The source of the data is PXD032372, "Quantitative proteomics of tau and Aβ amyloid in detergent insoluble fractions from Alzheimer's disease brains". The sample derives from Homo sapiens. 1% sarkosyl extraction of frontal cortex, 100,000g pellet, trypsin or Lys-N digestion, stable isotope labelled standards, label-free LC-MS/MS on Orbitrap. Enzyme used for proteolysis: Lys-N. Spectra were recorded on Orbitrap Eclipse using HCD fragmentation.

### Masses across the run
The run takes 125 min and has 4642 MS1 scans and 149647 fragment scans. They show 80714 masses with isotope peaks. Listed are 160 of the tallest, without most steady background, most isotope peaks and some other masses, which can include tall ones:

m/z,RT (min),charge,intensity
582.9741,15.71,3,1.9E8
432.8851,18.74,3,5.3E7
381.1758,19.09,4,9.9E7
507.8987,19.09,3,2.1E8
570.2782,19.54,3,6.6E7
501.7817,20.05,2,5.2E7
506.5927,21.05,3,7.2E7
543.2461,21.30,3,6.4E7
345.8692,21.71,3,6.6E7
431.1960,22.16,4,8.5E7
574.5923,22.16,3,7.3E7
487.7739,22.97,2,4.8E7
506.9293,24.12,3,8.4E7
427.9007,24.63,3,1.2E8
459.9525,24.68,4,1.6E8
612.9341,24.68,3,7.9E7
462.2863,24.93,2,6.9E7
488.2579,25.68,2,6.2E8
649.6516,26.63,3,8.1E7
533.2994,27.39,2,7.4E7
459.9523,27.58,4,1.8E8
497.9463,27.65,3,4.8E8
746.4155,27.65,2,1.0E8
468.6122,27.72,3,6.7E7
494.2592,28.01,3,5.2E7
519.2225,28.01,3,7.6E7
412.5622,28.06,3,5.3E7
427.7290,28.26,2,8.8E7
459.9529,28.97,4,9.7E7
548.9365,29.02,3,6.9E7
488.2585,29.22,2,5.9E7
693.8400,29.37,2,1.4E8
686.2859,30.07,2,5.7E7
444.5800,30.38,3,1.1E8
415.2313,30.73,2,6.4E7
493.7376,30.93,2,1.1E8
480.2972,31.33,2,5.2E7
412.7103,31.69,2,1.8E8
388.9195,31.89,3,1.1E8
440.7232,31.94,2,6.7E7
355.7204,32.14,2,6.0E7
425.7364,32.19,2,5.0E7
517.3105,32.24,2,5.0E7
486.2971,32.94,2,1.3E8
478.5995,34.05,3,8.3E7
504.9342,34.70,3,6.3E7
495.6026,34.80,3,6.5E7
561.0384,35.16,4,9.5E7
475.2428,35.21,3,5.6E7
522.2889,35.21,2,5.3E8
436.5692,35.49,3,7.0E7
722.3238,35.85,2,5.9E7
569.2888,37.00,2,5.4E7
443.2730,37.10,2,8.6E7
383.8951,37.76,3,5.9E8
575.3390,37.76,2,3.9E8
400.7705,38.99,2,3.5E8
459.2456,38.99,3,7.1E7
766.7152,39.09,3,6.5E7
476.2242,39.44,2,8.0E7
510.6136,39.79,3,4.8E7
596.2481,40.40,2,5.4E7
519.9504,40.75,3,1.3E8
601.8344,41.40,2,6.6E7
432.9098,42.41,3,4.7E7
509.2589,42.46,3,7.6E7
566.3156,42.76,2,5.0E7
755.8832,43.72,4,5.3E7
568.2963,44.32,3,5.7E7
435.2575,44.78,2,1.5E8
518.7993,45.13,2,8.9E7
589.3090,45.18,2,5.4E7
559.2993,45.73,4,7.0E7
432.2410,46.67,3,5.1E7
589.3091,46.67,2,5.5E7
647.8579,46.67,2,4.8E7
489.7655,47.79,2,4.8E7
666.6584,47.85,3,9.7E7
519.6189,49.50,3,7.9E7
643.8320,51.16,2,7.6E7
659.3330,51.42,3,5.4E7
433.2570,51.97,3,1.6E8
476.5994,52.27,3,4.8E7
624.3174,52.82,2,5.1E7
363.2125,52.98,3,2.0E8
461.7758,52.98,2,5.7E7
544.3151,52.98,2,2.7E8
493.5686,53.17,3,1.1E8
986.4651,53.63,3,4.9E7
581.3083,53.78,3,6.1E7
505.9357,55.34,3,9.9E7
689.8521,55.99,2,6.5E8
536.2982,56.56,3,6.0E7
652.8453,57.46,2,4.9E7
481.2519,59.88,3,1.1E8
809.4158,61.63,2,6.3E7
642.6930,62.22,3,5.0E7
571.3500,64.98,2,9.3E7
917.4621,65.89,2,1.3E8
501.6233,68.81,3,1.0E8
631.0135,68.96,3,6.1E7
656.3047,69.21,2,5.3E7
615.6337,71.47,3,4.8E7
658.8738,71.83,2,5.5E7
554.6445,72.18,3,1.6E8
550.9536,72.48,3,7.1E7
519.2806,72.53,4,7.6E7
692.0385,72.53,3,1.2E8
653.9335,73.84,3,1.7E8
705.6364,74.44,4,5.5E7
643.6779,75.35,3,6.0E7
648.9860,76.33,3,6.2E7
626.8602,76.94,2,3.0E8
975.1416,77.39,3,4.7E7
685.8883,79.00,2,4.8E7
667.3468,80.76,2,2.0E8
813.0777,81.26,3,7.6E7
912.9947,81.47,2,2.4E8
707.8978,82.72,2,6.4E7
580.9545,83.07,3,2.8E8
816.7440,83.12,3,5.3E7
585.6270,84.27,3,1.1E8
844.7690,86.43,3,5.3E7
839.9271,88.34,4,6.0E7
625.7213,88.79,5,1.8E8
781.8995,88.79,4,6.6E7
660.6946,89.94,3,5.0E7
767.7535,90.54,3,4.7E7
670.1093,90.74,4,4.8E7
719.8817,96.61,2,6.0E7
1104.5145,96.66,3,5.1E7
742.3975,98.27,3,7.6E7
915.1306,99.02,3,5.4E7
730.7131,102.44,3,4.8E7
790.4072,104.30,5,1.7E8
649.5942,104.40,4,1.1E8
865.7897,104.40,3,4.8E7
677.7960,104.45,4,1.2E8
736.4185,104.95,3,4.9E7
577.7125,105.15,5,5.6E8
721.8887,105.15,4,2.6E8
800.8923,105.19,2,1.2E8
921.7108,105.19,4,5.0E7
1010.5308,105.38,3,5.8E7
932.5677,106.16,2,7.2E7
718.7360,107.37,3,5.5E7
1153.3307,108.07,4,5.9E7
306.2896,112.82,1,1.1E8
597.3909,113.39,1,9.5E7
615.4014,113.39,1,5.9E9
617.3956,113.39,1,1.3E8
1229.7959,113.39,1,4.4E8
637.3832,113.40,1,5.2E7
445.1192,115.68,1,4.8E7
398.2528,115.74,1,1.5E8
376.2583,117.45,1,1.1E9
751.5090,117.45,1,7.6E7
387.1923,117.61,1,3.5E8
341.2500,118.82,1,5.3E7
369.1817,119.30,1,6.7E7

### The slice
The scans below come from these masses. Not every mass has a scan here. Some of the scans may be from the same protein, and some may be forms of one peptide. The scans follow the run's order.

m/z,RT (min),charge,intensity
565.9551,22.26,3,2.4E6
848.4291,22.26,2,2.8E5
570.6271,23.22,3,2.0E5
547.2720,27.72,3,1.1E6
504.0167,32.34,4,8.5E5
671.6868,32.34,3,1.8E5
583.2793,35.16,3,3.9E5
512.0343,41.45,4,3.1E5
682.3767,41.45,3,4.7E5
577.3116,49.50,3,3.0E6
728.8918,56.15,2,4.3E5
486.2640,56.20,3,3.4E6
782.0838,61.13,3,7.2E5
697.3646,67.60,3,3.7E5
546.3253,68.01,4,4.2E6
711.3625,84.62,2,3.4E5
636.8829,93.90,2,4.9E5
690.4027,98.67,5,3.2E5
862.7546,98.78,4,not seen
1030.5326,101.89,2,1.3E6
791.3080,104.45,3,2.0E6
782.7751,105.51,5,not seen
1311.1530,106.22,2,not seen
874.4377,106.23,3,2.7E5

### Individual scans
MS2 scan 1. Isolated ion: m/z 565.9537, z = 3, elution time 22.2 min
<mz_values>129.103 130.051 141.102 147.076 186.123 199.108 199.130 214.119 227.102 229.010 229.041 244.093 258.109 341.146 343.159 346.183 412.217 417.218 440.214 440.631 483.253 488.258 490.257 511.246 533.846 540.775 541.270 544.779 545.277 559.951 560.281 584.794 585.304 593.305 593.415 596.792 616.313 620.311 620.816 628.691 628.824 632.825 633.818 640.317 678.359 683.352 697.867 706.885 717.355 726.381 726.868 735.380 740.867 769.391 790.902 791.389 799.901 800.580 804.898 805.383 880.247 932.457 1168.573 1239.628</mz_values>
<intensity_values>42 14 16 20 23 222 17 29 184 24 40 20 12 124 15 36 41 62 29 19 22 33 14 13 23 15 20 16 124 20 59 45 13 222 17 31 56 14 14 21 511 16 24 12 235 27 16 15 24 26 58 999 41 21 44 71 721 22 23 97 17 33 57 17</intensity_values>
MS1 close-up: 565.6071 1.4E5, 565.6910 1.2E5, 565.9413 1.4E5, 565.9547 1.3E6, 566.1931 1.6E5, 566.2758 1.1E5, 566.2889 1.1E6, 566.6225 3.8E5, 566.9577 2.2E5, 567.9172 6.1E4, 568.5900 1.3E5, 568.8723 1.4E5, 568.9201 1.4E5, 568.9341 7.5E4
Candidate: PENVAPRSGATAGAAGGRG [99%]
From: T-complex protein 1 subunit delta (CCT4, P50991)
Fragment assignments: int. NV-CO 186.123, a2 199.108, int. NV 214.119, b2 227.102, int. EN 244.093, b3 341.146, int. ENV 343.159, y4 346.183, a4 412.217, y5 417.218, b4 440.214, a5 483.253, y6 488.258, b10(2+) 490.257, b5 511.246, b11(2+) 540.775, y13(2+) 544.779, y7 545.277, prec-H2O(3+) 559.951, prec-NH3(3+) 560.281, y14-NH3(2+) 584.794, y14(2+) 593.305, y8 616.313, y15-NH3(2+) 620.311, y15-NH3(2+) M+1 620.816, y15(2+) 628.824, b14(2+) 640.317, y16(2+) 678.359, y9 717.355, y17-H2O(2+) 726.381, y17-NH3(2+) 726.868, y17(2+) 735.380, y18-H2O(2+) 790.902, y18-NH3(2+) 791.389, y18(2+) 799.901, y12 932.457, y14-NH3 1168.573, y15-NH3 1239.628

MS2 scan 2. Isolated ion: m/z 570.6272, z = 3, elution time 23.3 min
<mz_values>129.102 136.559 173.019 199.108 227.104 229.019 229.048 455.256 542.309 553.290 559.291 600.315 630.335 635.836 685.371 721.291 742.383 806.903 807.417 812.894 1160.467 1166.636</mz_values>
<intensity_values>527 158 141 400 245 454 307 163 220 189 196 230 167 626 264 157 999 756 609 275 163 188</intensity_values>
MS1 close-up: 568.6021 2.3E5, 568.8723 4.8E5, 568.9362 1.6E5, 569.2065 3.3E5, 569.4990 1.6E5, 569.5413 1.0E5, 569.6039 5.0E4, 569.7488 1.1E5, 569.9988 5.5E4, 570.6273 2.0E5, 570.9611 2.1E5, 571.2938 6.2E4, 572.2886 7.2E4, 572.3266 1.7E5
Candidate: PENVAPRSGATAGAAGGR(+14.02)G [35%]
From: T-complex protein 1 subunit delta (CCT4, P50991), if the peptide is right
Fragment assignments: a2 199.108, b2 227.104, y7 559.291, y14(2+) 600.315, y8 630.335, y15(2+) 635.836, y16(2+) 685.371, y17(2+) 742.383, y18(2+) 806.903

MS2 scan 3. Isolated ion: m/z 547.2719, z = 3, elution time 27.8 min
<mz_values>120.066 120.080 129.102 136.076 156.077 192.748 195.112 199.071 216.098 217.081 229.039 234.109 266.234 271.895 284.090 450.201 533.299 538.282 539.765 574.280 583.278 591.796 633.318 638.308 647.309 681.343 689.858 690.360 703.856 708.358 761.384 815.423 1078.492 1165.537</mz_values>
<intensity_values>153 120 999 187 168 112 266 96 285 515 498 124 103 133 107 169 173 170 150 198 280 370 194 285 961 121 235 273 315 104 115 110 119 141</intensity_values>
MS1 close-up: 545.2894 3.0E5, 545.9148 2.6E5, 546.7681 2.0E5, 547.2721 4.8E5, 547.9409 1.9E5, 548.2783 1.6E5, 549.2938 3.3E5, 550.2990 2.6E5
Candidate: KSSSFSRSGPGSQLNT [90%]
From: Intersectin-1 (ITSN1, Q15811)
Fragment assignments: y1 120.066, immonium F 120.080, y2-H2O 216.098, y2-NH3 217.081, y2 234.109, b11(2+) 539.765, b12-H2O(2+) 574.280, b12(2+) 583.278, b13-H2O(2+) 638.308, b13(2+) 647.309, b14(2+) 703.856, b12 1165.537

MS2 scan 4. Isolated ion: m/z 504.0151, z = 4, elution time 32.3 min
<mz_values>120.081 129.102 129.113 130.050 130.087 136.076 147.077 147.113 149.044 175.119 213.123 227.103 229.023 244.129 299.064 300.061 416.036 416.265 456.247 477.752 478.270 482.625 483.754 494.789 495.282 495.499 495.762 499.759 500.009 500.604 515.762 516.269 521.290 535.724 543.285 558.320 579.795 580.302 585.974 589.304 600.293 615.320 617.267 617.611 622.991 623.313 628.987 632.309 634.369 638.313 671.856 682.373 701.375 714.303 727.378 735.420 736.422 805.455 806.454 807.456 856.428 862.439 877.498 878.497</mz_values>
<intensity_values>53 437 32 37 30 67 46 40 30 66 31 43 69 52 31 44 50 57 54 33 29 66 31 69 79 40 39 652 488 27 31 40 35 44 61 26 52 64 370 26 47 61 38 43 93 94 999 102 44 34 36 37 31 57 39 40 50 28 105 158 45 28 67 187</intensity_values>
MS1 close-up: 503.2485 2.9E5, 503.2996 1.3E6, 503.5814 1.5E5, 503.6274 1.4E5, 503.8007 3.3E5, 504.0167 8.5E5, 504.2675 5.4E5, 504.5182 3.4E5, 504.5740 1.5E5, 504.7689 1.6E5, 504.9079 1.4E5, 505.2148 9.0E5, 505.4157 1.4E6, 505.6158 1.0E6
Candidate: KEQERLAQLERAEQER [99%]
From: Intersectin-1 (ITSN1, Q15811)
Fragment assignments: immonium R 129.113, y1 175.119, b8-NH3(2+) 483.754, prec-NH3(4+) 499.759, prec-NH3(4+) M+1 500.009, y8(2+) 515.762, y13(3+) 543.285, y9(2+) 579.795, y9(2+) M+1 580.302, y14(3+) 585.974, y10(2+) 615.320, y15(3+) 628.987, y11(2+) 671.856, b11-H2O(2+) 682.373

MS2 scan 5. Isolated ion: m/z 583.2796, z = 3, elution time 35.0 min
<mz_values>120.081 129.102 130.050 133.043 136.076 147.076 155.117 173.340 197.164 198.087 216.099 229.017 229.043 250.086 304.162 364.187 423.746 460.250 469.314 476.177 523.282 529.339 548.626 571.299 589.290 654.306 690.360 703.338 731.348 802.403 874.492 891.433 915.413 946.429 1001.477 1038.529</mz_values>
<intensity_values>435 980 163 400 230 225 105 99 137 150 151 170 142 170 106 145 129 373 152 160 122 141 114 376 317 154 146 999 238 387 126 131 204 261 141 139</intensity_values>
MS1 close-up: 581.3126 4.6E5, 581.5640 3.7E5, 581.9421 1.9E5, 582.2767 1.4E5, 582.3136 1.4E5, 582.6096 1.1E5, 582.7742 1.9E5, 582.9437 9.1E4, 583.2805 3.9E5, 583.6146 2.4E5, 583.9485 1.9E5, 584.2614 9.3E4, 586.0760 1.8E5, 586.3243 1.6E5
Candidate: KAEELC(+57.02)SQVNEGVRE [99%]
From: Intersectin-1 (ITSN1, Q15811)
Fragment assignments: y1-H2O 130.050, immonium C(cam) 133.043, y2 304.162, y4 460.250, b5 571.299, y5 589.290, y6 703.338, b6 731.348, y7 802.403, b8 946.429

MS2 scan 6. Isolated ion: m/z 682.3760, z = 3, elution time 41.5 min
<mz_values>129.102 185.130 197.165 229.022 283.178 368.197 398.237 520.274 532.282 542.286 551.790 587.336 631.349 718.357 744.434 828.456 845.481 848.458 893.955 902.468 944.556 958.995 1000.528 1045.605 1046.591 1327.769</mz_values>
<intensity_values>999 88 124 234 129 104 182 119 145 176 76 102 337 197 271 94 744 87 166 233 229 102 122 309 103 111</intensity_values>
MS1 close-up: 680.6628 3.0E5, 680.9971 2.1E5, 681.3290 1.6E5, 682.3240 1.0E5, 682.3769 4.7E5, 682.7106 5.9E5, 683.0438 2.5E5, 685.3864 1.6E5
Candidate: KITGC(+57.02)ASPGKTVTIVVRGSN [90%]
From: T-complex protein 1 subunit delta (CCT4, P50991)
Fragment assignments: int. PGK 283.178, y5 532.282, b5-H2O 542.286, y6 631.349, b7 718.357, y7 744.434, y8-NH3 828.456, y8 845.481, y18-NH3(2+) 893.955, y18(2+) 902.468, y9 944.556, b10 1000.528, y10 1045.605, y13 1327.769

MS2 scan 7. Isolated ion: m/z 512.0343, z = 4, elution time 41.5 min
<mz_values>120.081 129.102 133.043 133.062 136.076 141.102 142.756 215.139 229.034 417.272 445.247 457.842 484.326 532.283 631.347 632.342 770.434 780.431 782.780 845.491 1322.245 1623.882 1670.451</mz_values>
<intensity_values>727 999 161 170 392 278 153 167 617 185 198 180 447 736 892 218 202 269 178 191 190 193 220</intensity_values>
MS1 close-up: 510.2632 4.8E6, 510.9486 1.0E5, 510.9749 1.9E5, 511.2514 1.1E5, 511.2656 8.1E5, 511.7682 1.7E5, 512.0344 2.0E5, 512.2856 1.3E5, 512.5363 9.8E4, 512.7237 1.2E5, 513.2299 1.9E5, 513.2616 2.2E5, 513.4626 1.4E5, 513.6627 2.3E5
The same neutral mass as scan 6, in a different charge state and at about the same time. Recurring here: scan 6's y5, y6 and y8.
Candidate: KITGC(+57.02)ASPGKTVTIVVRGSN [60%]
From: T-complex protein 1 subunit delta (CCT4, P50991), if the peptide is right
Fragment assignments: immonium C(cam) 133.043, y1 133.062, y5 532.283, y6 631.347, y8 845.491

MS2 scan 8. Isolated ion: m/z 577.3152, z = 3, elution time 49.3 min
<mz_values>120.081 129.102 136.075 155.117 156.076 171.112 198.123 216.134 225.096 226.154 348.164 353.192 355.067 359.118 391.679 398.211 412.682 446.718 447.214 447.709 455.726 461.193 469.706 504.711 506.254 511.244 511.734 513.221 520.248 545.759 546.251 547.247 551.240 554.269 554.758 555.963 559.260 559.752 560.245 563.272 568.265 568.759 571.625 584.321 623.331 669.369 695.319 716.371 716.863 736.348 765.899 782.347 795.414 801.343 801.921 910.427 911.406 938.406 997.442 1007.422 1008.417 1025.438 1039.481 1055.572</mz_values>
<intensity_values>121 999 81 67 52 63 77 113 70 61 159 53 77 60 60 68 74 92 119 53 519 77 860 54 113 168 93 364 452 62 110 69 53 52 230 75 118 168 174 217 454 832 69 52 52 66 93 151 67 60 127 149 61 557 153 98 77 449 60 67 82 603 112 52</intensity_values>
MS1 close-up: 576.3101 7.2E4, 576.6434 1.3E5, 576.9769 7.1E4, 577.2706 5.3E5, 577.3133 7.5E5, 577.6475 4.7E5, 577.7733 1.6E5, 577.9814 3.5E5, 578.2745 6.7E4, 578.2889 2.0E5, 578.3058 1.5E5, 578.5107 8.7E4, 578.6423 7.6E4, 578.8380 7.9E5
Candidate: KAVADAIRTSLGPKGMD [90%]
From: T-complex protein 1 subunit delta (CCT4, P50991)
Fragment assignments: y5 547.247, y12(2+) 623.331, y14(2+) 716.371, y15(2+) 765.899

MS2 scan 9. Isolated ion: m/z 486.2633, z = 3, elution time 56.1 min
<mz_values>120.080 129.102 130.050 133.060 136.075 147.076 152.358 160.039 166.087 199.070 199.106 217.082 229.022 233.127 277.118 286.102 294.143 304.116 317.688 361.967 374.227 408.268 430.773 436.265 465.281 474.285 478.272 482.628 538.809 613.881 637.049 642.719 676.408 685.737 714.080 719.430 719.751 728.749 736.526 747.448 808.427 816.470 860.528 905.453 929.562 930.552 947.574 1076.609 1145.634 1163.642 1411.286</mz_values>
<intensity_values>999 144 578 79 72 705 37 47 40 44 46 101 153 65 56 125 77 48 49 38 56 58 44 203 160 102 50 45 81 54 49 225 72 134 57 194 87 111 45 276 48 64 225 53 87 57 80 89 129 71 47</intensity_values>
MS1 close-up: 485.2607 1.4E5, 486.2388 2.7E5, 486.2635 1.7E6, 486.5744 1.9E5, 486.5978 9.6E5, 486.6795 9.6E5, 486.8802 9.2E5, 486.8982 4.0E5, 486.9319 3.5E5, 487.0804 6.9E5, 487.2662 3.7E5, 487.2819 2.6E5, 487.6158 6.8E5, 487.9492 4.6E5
Candidate: KGIHPTIISESFQ [99%]
From: T-complex protein 1 subunit delta (CCT4, P50991)
Fragment assignments: immonium F 120.080, y1-NH3 130.050, y1 147.076, int. SE-H2O 199.070, int. PT 199.106, int. SE 217.082, y2-NH3 277.118, y2 294.143, b6(2+) 317.688, b7(2+) 374.227, a4 408.268, b8(2+) 430.773, b4 436.265, b9-H2O(2+) 465.281, b9(2+) 474.285, b10(2+) 538.809, b7 747.448, b8 860.528, b9-H2O 929.562, b9-NH3 930.552, b9 947.574, b10 1076.609, b11-H2O 1145.634, b11 1163.642

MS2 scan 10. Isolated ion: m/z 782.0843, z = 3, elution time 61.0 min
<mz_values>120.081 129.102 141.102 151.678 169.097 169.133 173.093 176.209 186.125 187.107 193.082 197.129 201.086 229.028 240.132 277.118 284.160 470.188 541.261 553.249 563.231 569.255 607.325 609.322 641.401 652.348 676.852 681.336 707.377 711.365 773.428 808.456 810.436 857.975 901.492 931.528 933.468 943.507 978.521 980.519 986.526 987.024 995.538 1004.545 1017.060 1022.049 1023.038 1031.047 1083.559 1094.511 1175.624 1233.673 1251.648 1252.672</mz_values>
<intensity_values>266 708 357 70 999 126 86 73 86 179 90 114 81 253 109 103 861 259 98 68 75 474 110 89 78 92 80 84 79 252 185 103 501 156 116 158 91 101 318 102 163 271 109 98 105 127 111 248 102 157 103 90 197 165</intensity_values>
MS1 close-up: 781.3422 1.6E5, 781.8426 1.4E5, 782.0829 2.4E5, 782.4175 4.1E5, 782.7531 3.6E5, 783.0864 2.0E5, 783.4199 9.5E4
Candidate: KIPENEVPAPVKPVTDSTSAPAP [90%]
From: Intersectin-1 (ITSN1, Q15811)
Fragment assignments: y2-H2O 169.097, y2 187.107, int. APA 240.132, y3 284.160, int. PENE 470.188, int. PENEV 569.255, b6 711.365, b7 810.436, b16(2+) 857.975, b17(2+) 901.492, b18-NH3(2+) 943.507, b9 978.521, b19-H2O(2+) 986.526, b19-NH3(2+) 987.024, b19(2+) 995.538, b20-H2O(2+) 1022.049, b20(2+) 1031.047, y13-H2O 1251.648

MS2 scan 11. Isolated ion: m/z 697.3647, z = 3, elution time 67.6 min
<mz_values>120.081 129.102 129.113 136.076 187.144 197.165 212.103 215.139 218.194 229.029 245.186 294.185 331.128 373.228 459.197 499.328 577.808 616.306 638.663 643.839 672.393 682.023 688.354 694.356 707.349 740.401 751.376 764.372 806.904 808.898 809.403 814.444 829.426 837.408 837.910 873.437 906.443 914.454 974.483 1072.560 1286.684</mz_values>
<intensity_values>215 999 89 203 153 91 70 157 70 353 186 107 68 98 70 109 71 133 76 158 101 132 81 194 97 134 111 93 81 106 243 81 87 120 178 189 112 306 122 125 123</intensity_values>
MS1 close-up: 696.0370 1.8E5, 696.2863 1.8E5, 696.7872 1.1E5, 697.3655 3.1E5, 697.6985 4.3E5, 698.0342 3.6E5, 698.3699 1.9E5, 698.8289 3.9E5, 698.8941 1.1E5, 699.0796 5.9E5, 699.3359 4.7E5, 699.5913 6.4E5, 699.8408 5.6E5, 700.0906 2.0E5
Candidate: KMIQDGKGDVTITNDGATIL [90%]
From: T-complex protein 1 subunit delta (CCT4, P50991)
Fragment assignments: y2 245.186, b3 373.228, b5 616.306, b12(2+) 643.839, b13(2+) 694.356, b14(2+) 751.376, b15(2+) 808.898, b16(2+) 837.408, b16(2+) M+1 837.910, b18-H2O(2+) 914.454, b10 1072.560, b12 1286.684

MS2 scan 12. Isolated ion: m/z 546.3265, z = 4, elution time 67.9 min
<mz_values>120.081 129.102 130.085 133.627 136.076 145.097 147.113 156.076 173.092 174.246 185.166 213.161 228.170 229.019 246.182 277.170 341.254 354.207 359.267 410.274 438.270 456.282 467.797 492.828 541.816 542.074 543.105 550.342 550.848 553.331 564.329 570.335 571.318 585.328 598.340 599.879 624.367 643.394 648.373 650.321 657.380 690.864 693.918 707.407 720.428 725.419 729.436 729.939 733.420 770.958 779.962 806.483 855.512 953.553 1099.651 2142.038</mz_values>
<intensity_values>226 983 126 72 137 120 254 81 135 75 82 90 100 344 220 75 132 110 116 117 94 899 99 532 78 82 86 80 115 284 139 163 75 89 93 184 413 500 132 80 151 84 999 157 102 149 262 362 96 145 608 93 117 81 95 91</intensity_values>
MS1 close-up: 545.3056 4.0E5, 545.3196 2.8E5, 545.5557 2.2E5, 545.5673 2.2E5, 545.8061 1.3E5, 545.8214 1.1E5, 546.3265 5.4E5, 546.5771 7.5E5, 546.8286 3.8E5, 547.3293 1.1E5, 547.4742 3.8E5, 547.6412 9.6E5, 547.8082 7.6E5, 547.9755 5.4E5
Candidate: KVIDPATATSVDLRDIKIVK [99%]
From: T-complex protein 1 subunit delta (CCT4, P50991)
Fragment assignments: y1-H2O 129.102, y1-NH3 130.085, int. AT-CO 145.097, y1 147.113, int. AT 173.092, int. VI-CO 185.166, int. VI 213.161, b2 228.170, y2 246.182, b5(2+) 277.170, b3 341.254, b7-H2O(2+) 354.207, y3 359.267, b4-H2O 438.270, b4 456.282, y8(2+) 492.828, prec-H2O(4+) 541.816, prec-NH3(4+) 542.074, y9(2+) 550.342, b5 553.331, y10(2+) 599.879, b6 624.367, y11(2+) 643.394, y12(2+) 693.918, b7-H2O 707.407, y13-H2O(2+) 720.428, b7 725.419, y13(2+) 729.436, y13(2+) M+1 729.939, y14-H2O(2+) 770.958, y14(2+) 779.962, y15-H2O(2+) 806.483

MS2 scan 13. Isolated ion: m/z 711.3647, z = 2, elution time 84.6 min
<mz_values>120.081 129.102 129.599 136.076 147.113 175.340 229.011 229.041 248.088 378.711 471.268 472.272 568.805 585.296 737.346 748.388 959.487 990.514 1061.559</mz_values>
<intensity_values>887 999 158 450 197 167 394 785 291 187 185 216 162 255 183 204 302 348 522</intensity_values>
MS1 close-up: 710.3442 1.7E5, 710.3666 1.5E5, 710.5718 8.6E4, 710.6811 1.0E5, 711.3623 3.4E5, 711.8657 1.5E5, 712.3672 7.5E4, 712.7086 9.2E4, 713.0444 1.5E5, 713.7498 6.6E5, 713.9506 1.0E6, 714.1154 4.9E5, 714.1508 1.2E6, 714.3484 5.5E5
Candidate: KTLEFELEALND [90%]
From: Intersectin-1 (ITSN1, Q15811)
Fragment assignments: immonium F 120.081, y2 248.088, b4 472.272, b6 748.388, b8 990.514, b9 1061.559

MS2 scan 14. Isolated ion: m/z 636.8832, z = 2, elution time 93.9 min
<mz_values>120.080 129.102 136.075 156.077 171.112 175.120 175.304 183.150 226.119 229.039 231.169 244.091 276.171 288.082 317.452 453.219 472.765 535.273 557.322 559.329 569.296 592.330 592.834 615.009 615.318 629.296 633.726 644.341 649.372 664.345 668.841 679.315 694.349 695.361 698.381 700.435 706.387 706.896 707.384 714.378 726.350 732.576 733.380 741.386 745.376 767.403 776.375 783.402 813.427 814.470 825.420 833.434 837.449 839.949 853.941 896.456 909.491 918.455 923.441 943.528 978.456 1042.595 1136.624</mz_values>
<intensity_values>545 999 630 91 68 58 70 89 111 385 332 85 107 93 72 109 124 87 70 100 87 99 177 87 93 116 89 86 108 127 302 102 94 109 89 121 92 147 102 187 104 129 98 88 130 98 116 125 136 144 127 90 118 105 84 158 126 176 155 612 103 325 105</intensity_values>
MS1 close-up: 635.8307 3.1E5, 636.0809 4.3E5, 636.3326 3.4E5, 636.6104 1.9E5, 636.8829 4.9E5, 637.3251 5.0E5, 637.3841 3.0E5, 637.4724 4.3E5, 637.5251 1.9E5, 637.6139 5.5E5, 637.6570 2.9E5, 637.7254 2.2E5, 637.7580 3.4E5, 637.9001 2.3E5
Candidate: KTPIFLNEVLV [75%]
From: Intersectin-1 (ITSN1, Q15811) (or a close relative), if the peptide is right
Fragment assignments: immonium F 120.080, y2 231.169, b6 700.435, int. PIFLNE 714.378, b7 814.470, b8 943.528, b9 1042.595

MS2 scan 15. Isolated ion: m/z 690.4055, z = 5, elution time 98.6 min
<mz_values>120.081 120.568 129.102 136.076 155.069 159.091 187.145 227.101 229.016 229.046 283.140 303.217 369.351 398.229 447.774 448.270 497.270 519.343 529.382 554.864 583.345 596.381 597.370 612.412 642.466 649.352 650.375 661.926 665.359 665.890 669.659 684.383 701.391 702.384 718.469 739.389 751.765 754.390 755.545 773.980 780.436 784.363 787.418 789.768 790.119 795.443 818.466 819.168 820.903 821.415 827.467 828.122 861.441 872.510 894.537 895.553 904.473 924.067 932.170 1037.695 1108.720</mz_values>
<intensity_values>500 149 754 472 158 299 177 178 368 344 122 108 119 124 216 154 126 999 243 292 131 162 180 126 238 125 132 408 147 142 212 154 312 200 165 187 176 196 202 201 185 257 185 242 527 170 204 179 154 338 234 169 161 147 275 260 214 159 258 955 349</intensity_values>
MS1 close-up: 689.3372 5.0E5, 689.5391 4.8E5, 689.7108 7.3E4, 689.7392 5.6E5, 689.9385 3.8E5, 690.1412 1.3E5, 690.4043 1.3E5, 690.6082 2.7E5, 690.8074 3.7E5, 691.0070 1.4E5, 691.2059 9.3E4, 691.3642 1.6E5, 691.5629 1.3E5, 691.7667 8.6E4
Candidate: KKPEIAQVIASYTATGPEQLTLAPGQLILIRK [90%]
From: Intersectin-1 (ITSN1, Q15811)
Fragment assignments: b2(2+) 129.102, immonium Y 136.076, int. PE 227.101, int. PGQ 283.140, y2 303.217, b8(2+) 447.774, y9(2+) 519.343, y4 529.382, y10(2+) 554.864, b11(2+) 583.345, b5 596.381, y16(3+) 597.370, y5 642.466, b6-NH3 650.375, y12(2+) 661.926, y13(2+) 718.469, y6 755.545, y14-NH3(2+) 773.980, b8 894.537, y16(2+) 895.553, y17(2+) 924.067, y9 1037.695, y10 1108.720

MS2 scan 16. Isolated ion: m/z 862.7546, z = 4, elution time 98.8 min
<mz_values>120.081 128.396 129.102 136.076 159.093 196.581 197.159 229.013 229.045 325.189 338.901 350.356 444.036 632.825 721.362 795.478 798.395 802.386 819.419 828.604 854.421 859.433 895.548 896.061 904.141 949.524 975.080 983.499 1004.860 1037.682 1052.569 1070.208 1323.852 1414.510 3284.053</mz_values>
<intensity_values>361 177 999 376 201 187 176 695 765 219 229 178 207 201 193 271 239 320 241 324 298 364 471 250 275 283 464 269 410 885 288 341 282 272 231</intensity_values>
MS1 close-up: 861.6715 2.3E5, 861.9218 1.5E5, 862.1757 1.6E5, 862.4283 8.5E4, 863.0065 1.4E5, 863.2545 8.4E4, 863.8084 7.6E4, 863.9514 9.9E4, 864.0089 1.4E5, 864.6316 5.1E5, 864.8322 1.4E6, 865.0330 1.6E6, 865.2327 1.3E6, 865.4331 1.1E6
Same neutral mass as scan 15, in a different charge state and at about the same time. Recurring here: scan 15's b2(2+), y9 and y16(2+).
Candidate: KKPEIAQVIASYTATGPEQLTLAPGQLILIRK [60%]
From: Intersectin-1 (ITSN1, Q15811), if the peptide is right
Fragment assignments: b2(2+) 129.102, immonium Y 136.076, b7 795.478, y16(2+) 895.548, y9 1037.682

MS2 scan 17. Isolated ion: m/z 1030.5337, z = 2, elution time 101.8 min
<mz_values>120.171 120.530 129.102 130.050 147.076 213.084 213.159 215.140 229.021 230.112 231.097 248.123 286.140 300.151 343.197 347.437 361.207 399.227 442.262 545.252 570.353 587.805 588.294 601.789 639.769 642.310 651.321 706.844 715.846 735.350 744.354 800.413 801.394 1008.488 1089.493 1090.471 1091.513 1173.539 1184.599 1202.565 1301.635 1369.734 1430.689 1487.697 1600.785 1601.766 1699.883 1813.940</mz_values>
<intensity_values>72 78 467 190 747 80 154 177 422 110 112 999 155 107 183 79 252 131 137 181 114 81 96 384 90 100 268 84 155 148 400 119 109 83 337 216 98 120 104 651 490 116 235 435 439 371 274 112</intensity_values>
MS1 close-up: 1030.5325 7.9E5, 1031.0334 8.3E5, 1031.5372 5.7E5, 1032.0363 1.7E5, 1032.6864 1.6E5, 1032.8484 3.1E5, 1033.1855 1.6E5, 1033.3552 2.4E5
Candidate: KLGGTIDDC(+57.02)ELVEGLVLTQ [99%]
From: T-complex protein 1 subunit delta (CCT4, P50991)
Fragment assignments: y1-NH3 130.050, y1 147.076, int. LV 213.159, int. TI 215.140, y2-H2O 230.112, y2-NH3 231.097, y2 248.123, int. VEG 286.140, y3-H2O 343.197, y3 361.207, y4-H2O 442.262, b10(2+) 545.252, b6 570.353, b11(2+) 601.789, b12-H2O(2+) 642.310, b12(2+) 651.321, b13-H2O(2+) 706.844, b13(2+) 715.846, b14-H2O(2+) 735.350, b14(2+) 744.354, b8 800.413, b10 1089.493, b11 1202.565, b12 1301.635, b13 1430.689, b14 1487.697, b15 1600.785, b16 1699.883

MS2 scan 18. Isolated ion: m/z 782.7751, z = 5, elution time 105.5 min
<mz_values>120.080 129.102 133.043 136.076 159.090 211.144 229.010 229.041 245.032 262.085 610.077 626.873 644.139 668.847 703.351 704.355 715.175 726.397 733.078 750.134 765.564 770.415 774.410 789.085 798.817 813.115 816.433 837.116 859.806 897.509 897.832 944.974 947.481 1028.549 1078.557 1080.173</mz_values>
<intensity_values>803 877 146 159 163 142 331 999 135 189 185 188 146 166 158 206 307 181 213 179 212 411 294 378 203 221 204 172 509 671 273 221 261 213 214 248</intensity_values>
Candidate: unassigned

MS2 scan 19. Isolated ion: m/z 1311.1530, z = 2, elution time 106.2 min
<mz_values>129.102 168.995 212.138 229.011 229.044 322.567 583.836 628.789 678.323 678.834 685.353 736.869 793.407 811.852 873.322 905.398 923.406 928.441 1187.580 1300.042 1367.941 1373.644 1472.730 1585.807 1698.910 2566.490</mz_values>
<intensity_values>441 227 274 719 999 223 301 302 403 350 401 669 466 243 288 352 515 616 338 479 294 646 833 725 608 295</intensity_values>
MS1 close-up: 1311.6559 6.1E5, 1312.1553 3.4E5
Candidate: KAQDIEAGDGTTSVVIIAGSLLDSC(+57.02)T [60%]
From: T-complex protein 1 subunit delta (CCT4, P50991), if the peptide is right
Fragment assignments: b13-H2O(2+) 628.789, b14-H2O(2+) 678.323, b6 685.353, b15(2+) 736.869, b16(2+) 793.407, y9-H2O 905.398, y9 923.406, b9 928.441, b14 1373.644, b15 1472.730, b16 1585.807, b17 1698.910

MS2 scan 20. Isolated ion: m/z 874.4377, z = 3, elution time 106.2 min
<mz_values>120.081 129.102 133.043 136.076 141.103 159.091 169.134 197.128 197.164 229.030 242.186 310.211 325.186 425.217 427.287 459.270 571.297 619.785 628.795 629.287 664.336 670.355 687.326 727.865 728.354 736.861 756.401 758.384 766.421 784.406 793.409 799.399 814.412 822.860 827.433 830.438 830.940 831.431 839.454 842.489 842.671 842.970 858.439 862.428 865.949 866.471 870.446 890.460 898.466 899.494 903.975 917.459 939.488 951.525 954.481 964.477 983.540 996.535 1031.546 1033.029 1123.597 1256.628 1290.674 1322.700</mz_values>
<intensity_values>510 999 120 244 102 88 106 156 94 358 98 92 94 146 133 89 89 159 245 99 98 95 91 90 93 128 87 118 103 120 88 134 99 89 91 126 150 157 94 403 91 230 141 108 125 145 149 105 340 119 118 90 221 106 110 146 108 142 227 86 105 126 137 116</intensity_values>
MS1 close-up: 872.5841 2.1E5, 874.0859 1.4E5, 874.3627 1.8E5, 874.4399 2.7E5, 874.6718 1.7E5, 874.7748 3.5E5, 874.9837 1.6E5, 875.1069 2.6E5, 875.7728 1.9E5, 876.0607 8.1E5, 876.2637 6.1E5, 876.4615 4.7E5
Candidate: KAQDIEAGDGTTSVVIIAGSLLDSC(+57.02)T [60%]
From: T-complex protein 1 subunit delta (CCT4, P50991), if the peptide is right
Fragment assignments: immonium C(cam) 133.043, b4-H2O 425.217, b13-H2O(2+) 628.795, b13-NH3(2+) 629.287, b14(2+) 687.326, b15-H2O(2+) 727.865, b15-NH3(2+) 728.354, b15(2+) 736.861, b7 756.401, b16-H2O(2+) 784.406, b16(2+) 793.409

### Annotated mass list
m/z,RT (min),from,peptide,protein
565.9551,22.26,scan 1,PENVAPRSGATAGAAGGRG,CCT4
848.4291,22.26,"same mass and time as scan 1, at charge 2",PENVAPRSGATAGAAGGRG,CCT4
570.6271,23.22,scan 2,PENVAPRSGATAGAAGGR(+14.02)G (only a guess),"CCT4, if the peptide is right"
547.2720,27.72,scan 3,KSSSFSRSGPGSQLNT,ITSN1
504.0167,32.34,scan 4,KEQERLAQLERAEQER,ITSN1
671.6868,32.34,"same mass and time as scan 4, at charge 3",KEQERLAQLERAEQER,ITSN1
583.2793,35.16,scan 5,KAEELC(+57.02)SQVNEGVRE,ITSN1
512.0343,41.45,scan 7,KITGC(+57.02)ASPGKTVTIVVRGSN (uncertain),"CCT4, if the peptide is right"
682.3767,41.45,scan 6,KITGC(+57.02)ASPGKTVTIVVRGSN,CCT4
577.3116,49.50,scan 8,KAVADAIRTSLGPKGMD,CCT4
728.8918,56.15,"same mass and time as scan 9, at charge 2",KGIHPTIISESFQ,CCT4
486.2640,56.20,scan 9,KGIHPTIISESFQ,CCT4
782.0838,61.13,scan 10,KIPENEVPAPVKPVTDSTSAPAP,ITSN1
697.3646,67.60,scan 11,KMIQDGKGDVTITNDGATIL,CCT4
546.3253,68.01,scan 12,KVIDPATATSVDLRDIKIVK,CCT4
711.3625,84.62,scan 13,KTLEFELEALND,ITSN1
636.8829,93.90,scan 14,KTPIFLNEVLV (uncertain),"ITSN1 (or a close relative), if the peptide is right"
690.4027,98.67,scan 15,KKPEIAQVIASYTATGPEQLTLAPGQLILIRK,ITSN1
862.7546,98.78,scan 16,KKPEIAQVIASYTATGPEQLTLAPGQLILIRK (uncertain),"ITSN1, if the peptide is right"
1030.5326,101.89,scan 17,KLGGTIDDC(+57.02)ELVEGLVLTQ,CCT4
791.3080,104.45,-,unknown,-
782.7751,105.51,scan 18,unknown,-
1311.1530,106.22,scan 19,KAQDIEAGDGTTSVVIIAGSLLDSC(+57.02)T (uncertain),"CCT4, if the peptide is right"
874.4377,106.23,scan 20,KAQDIEAGDGTTSVVIIAGSLLDSC(+57.02)T (uncertain),"CCT4, if the peptide is right"

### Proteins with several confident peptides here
- Scans 1, 6, 8, 9, 11, 12 and 17: 7 peptides of T-complex protein 1 subunit delta (CCT4, P50991). These scans cover residues 2-20, 42-78, 126-138, 193-231 and 375-394 of its 539 residues. Scans 2, 7, 19 and 20 may belong here too.
- Scans 3, 4, 5, 10, 13 and 15: 6 peptides of Intersectin-1 (ITSN1, Q15811). These scans cover residues 181-196, 378-393, 476-487, 803-825, 1074-1105 and 1412-1426 of its 1721 residues. Scans 14 and 16 may belong here too.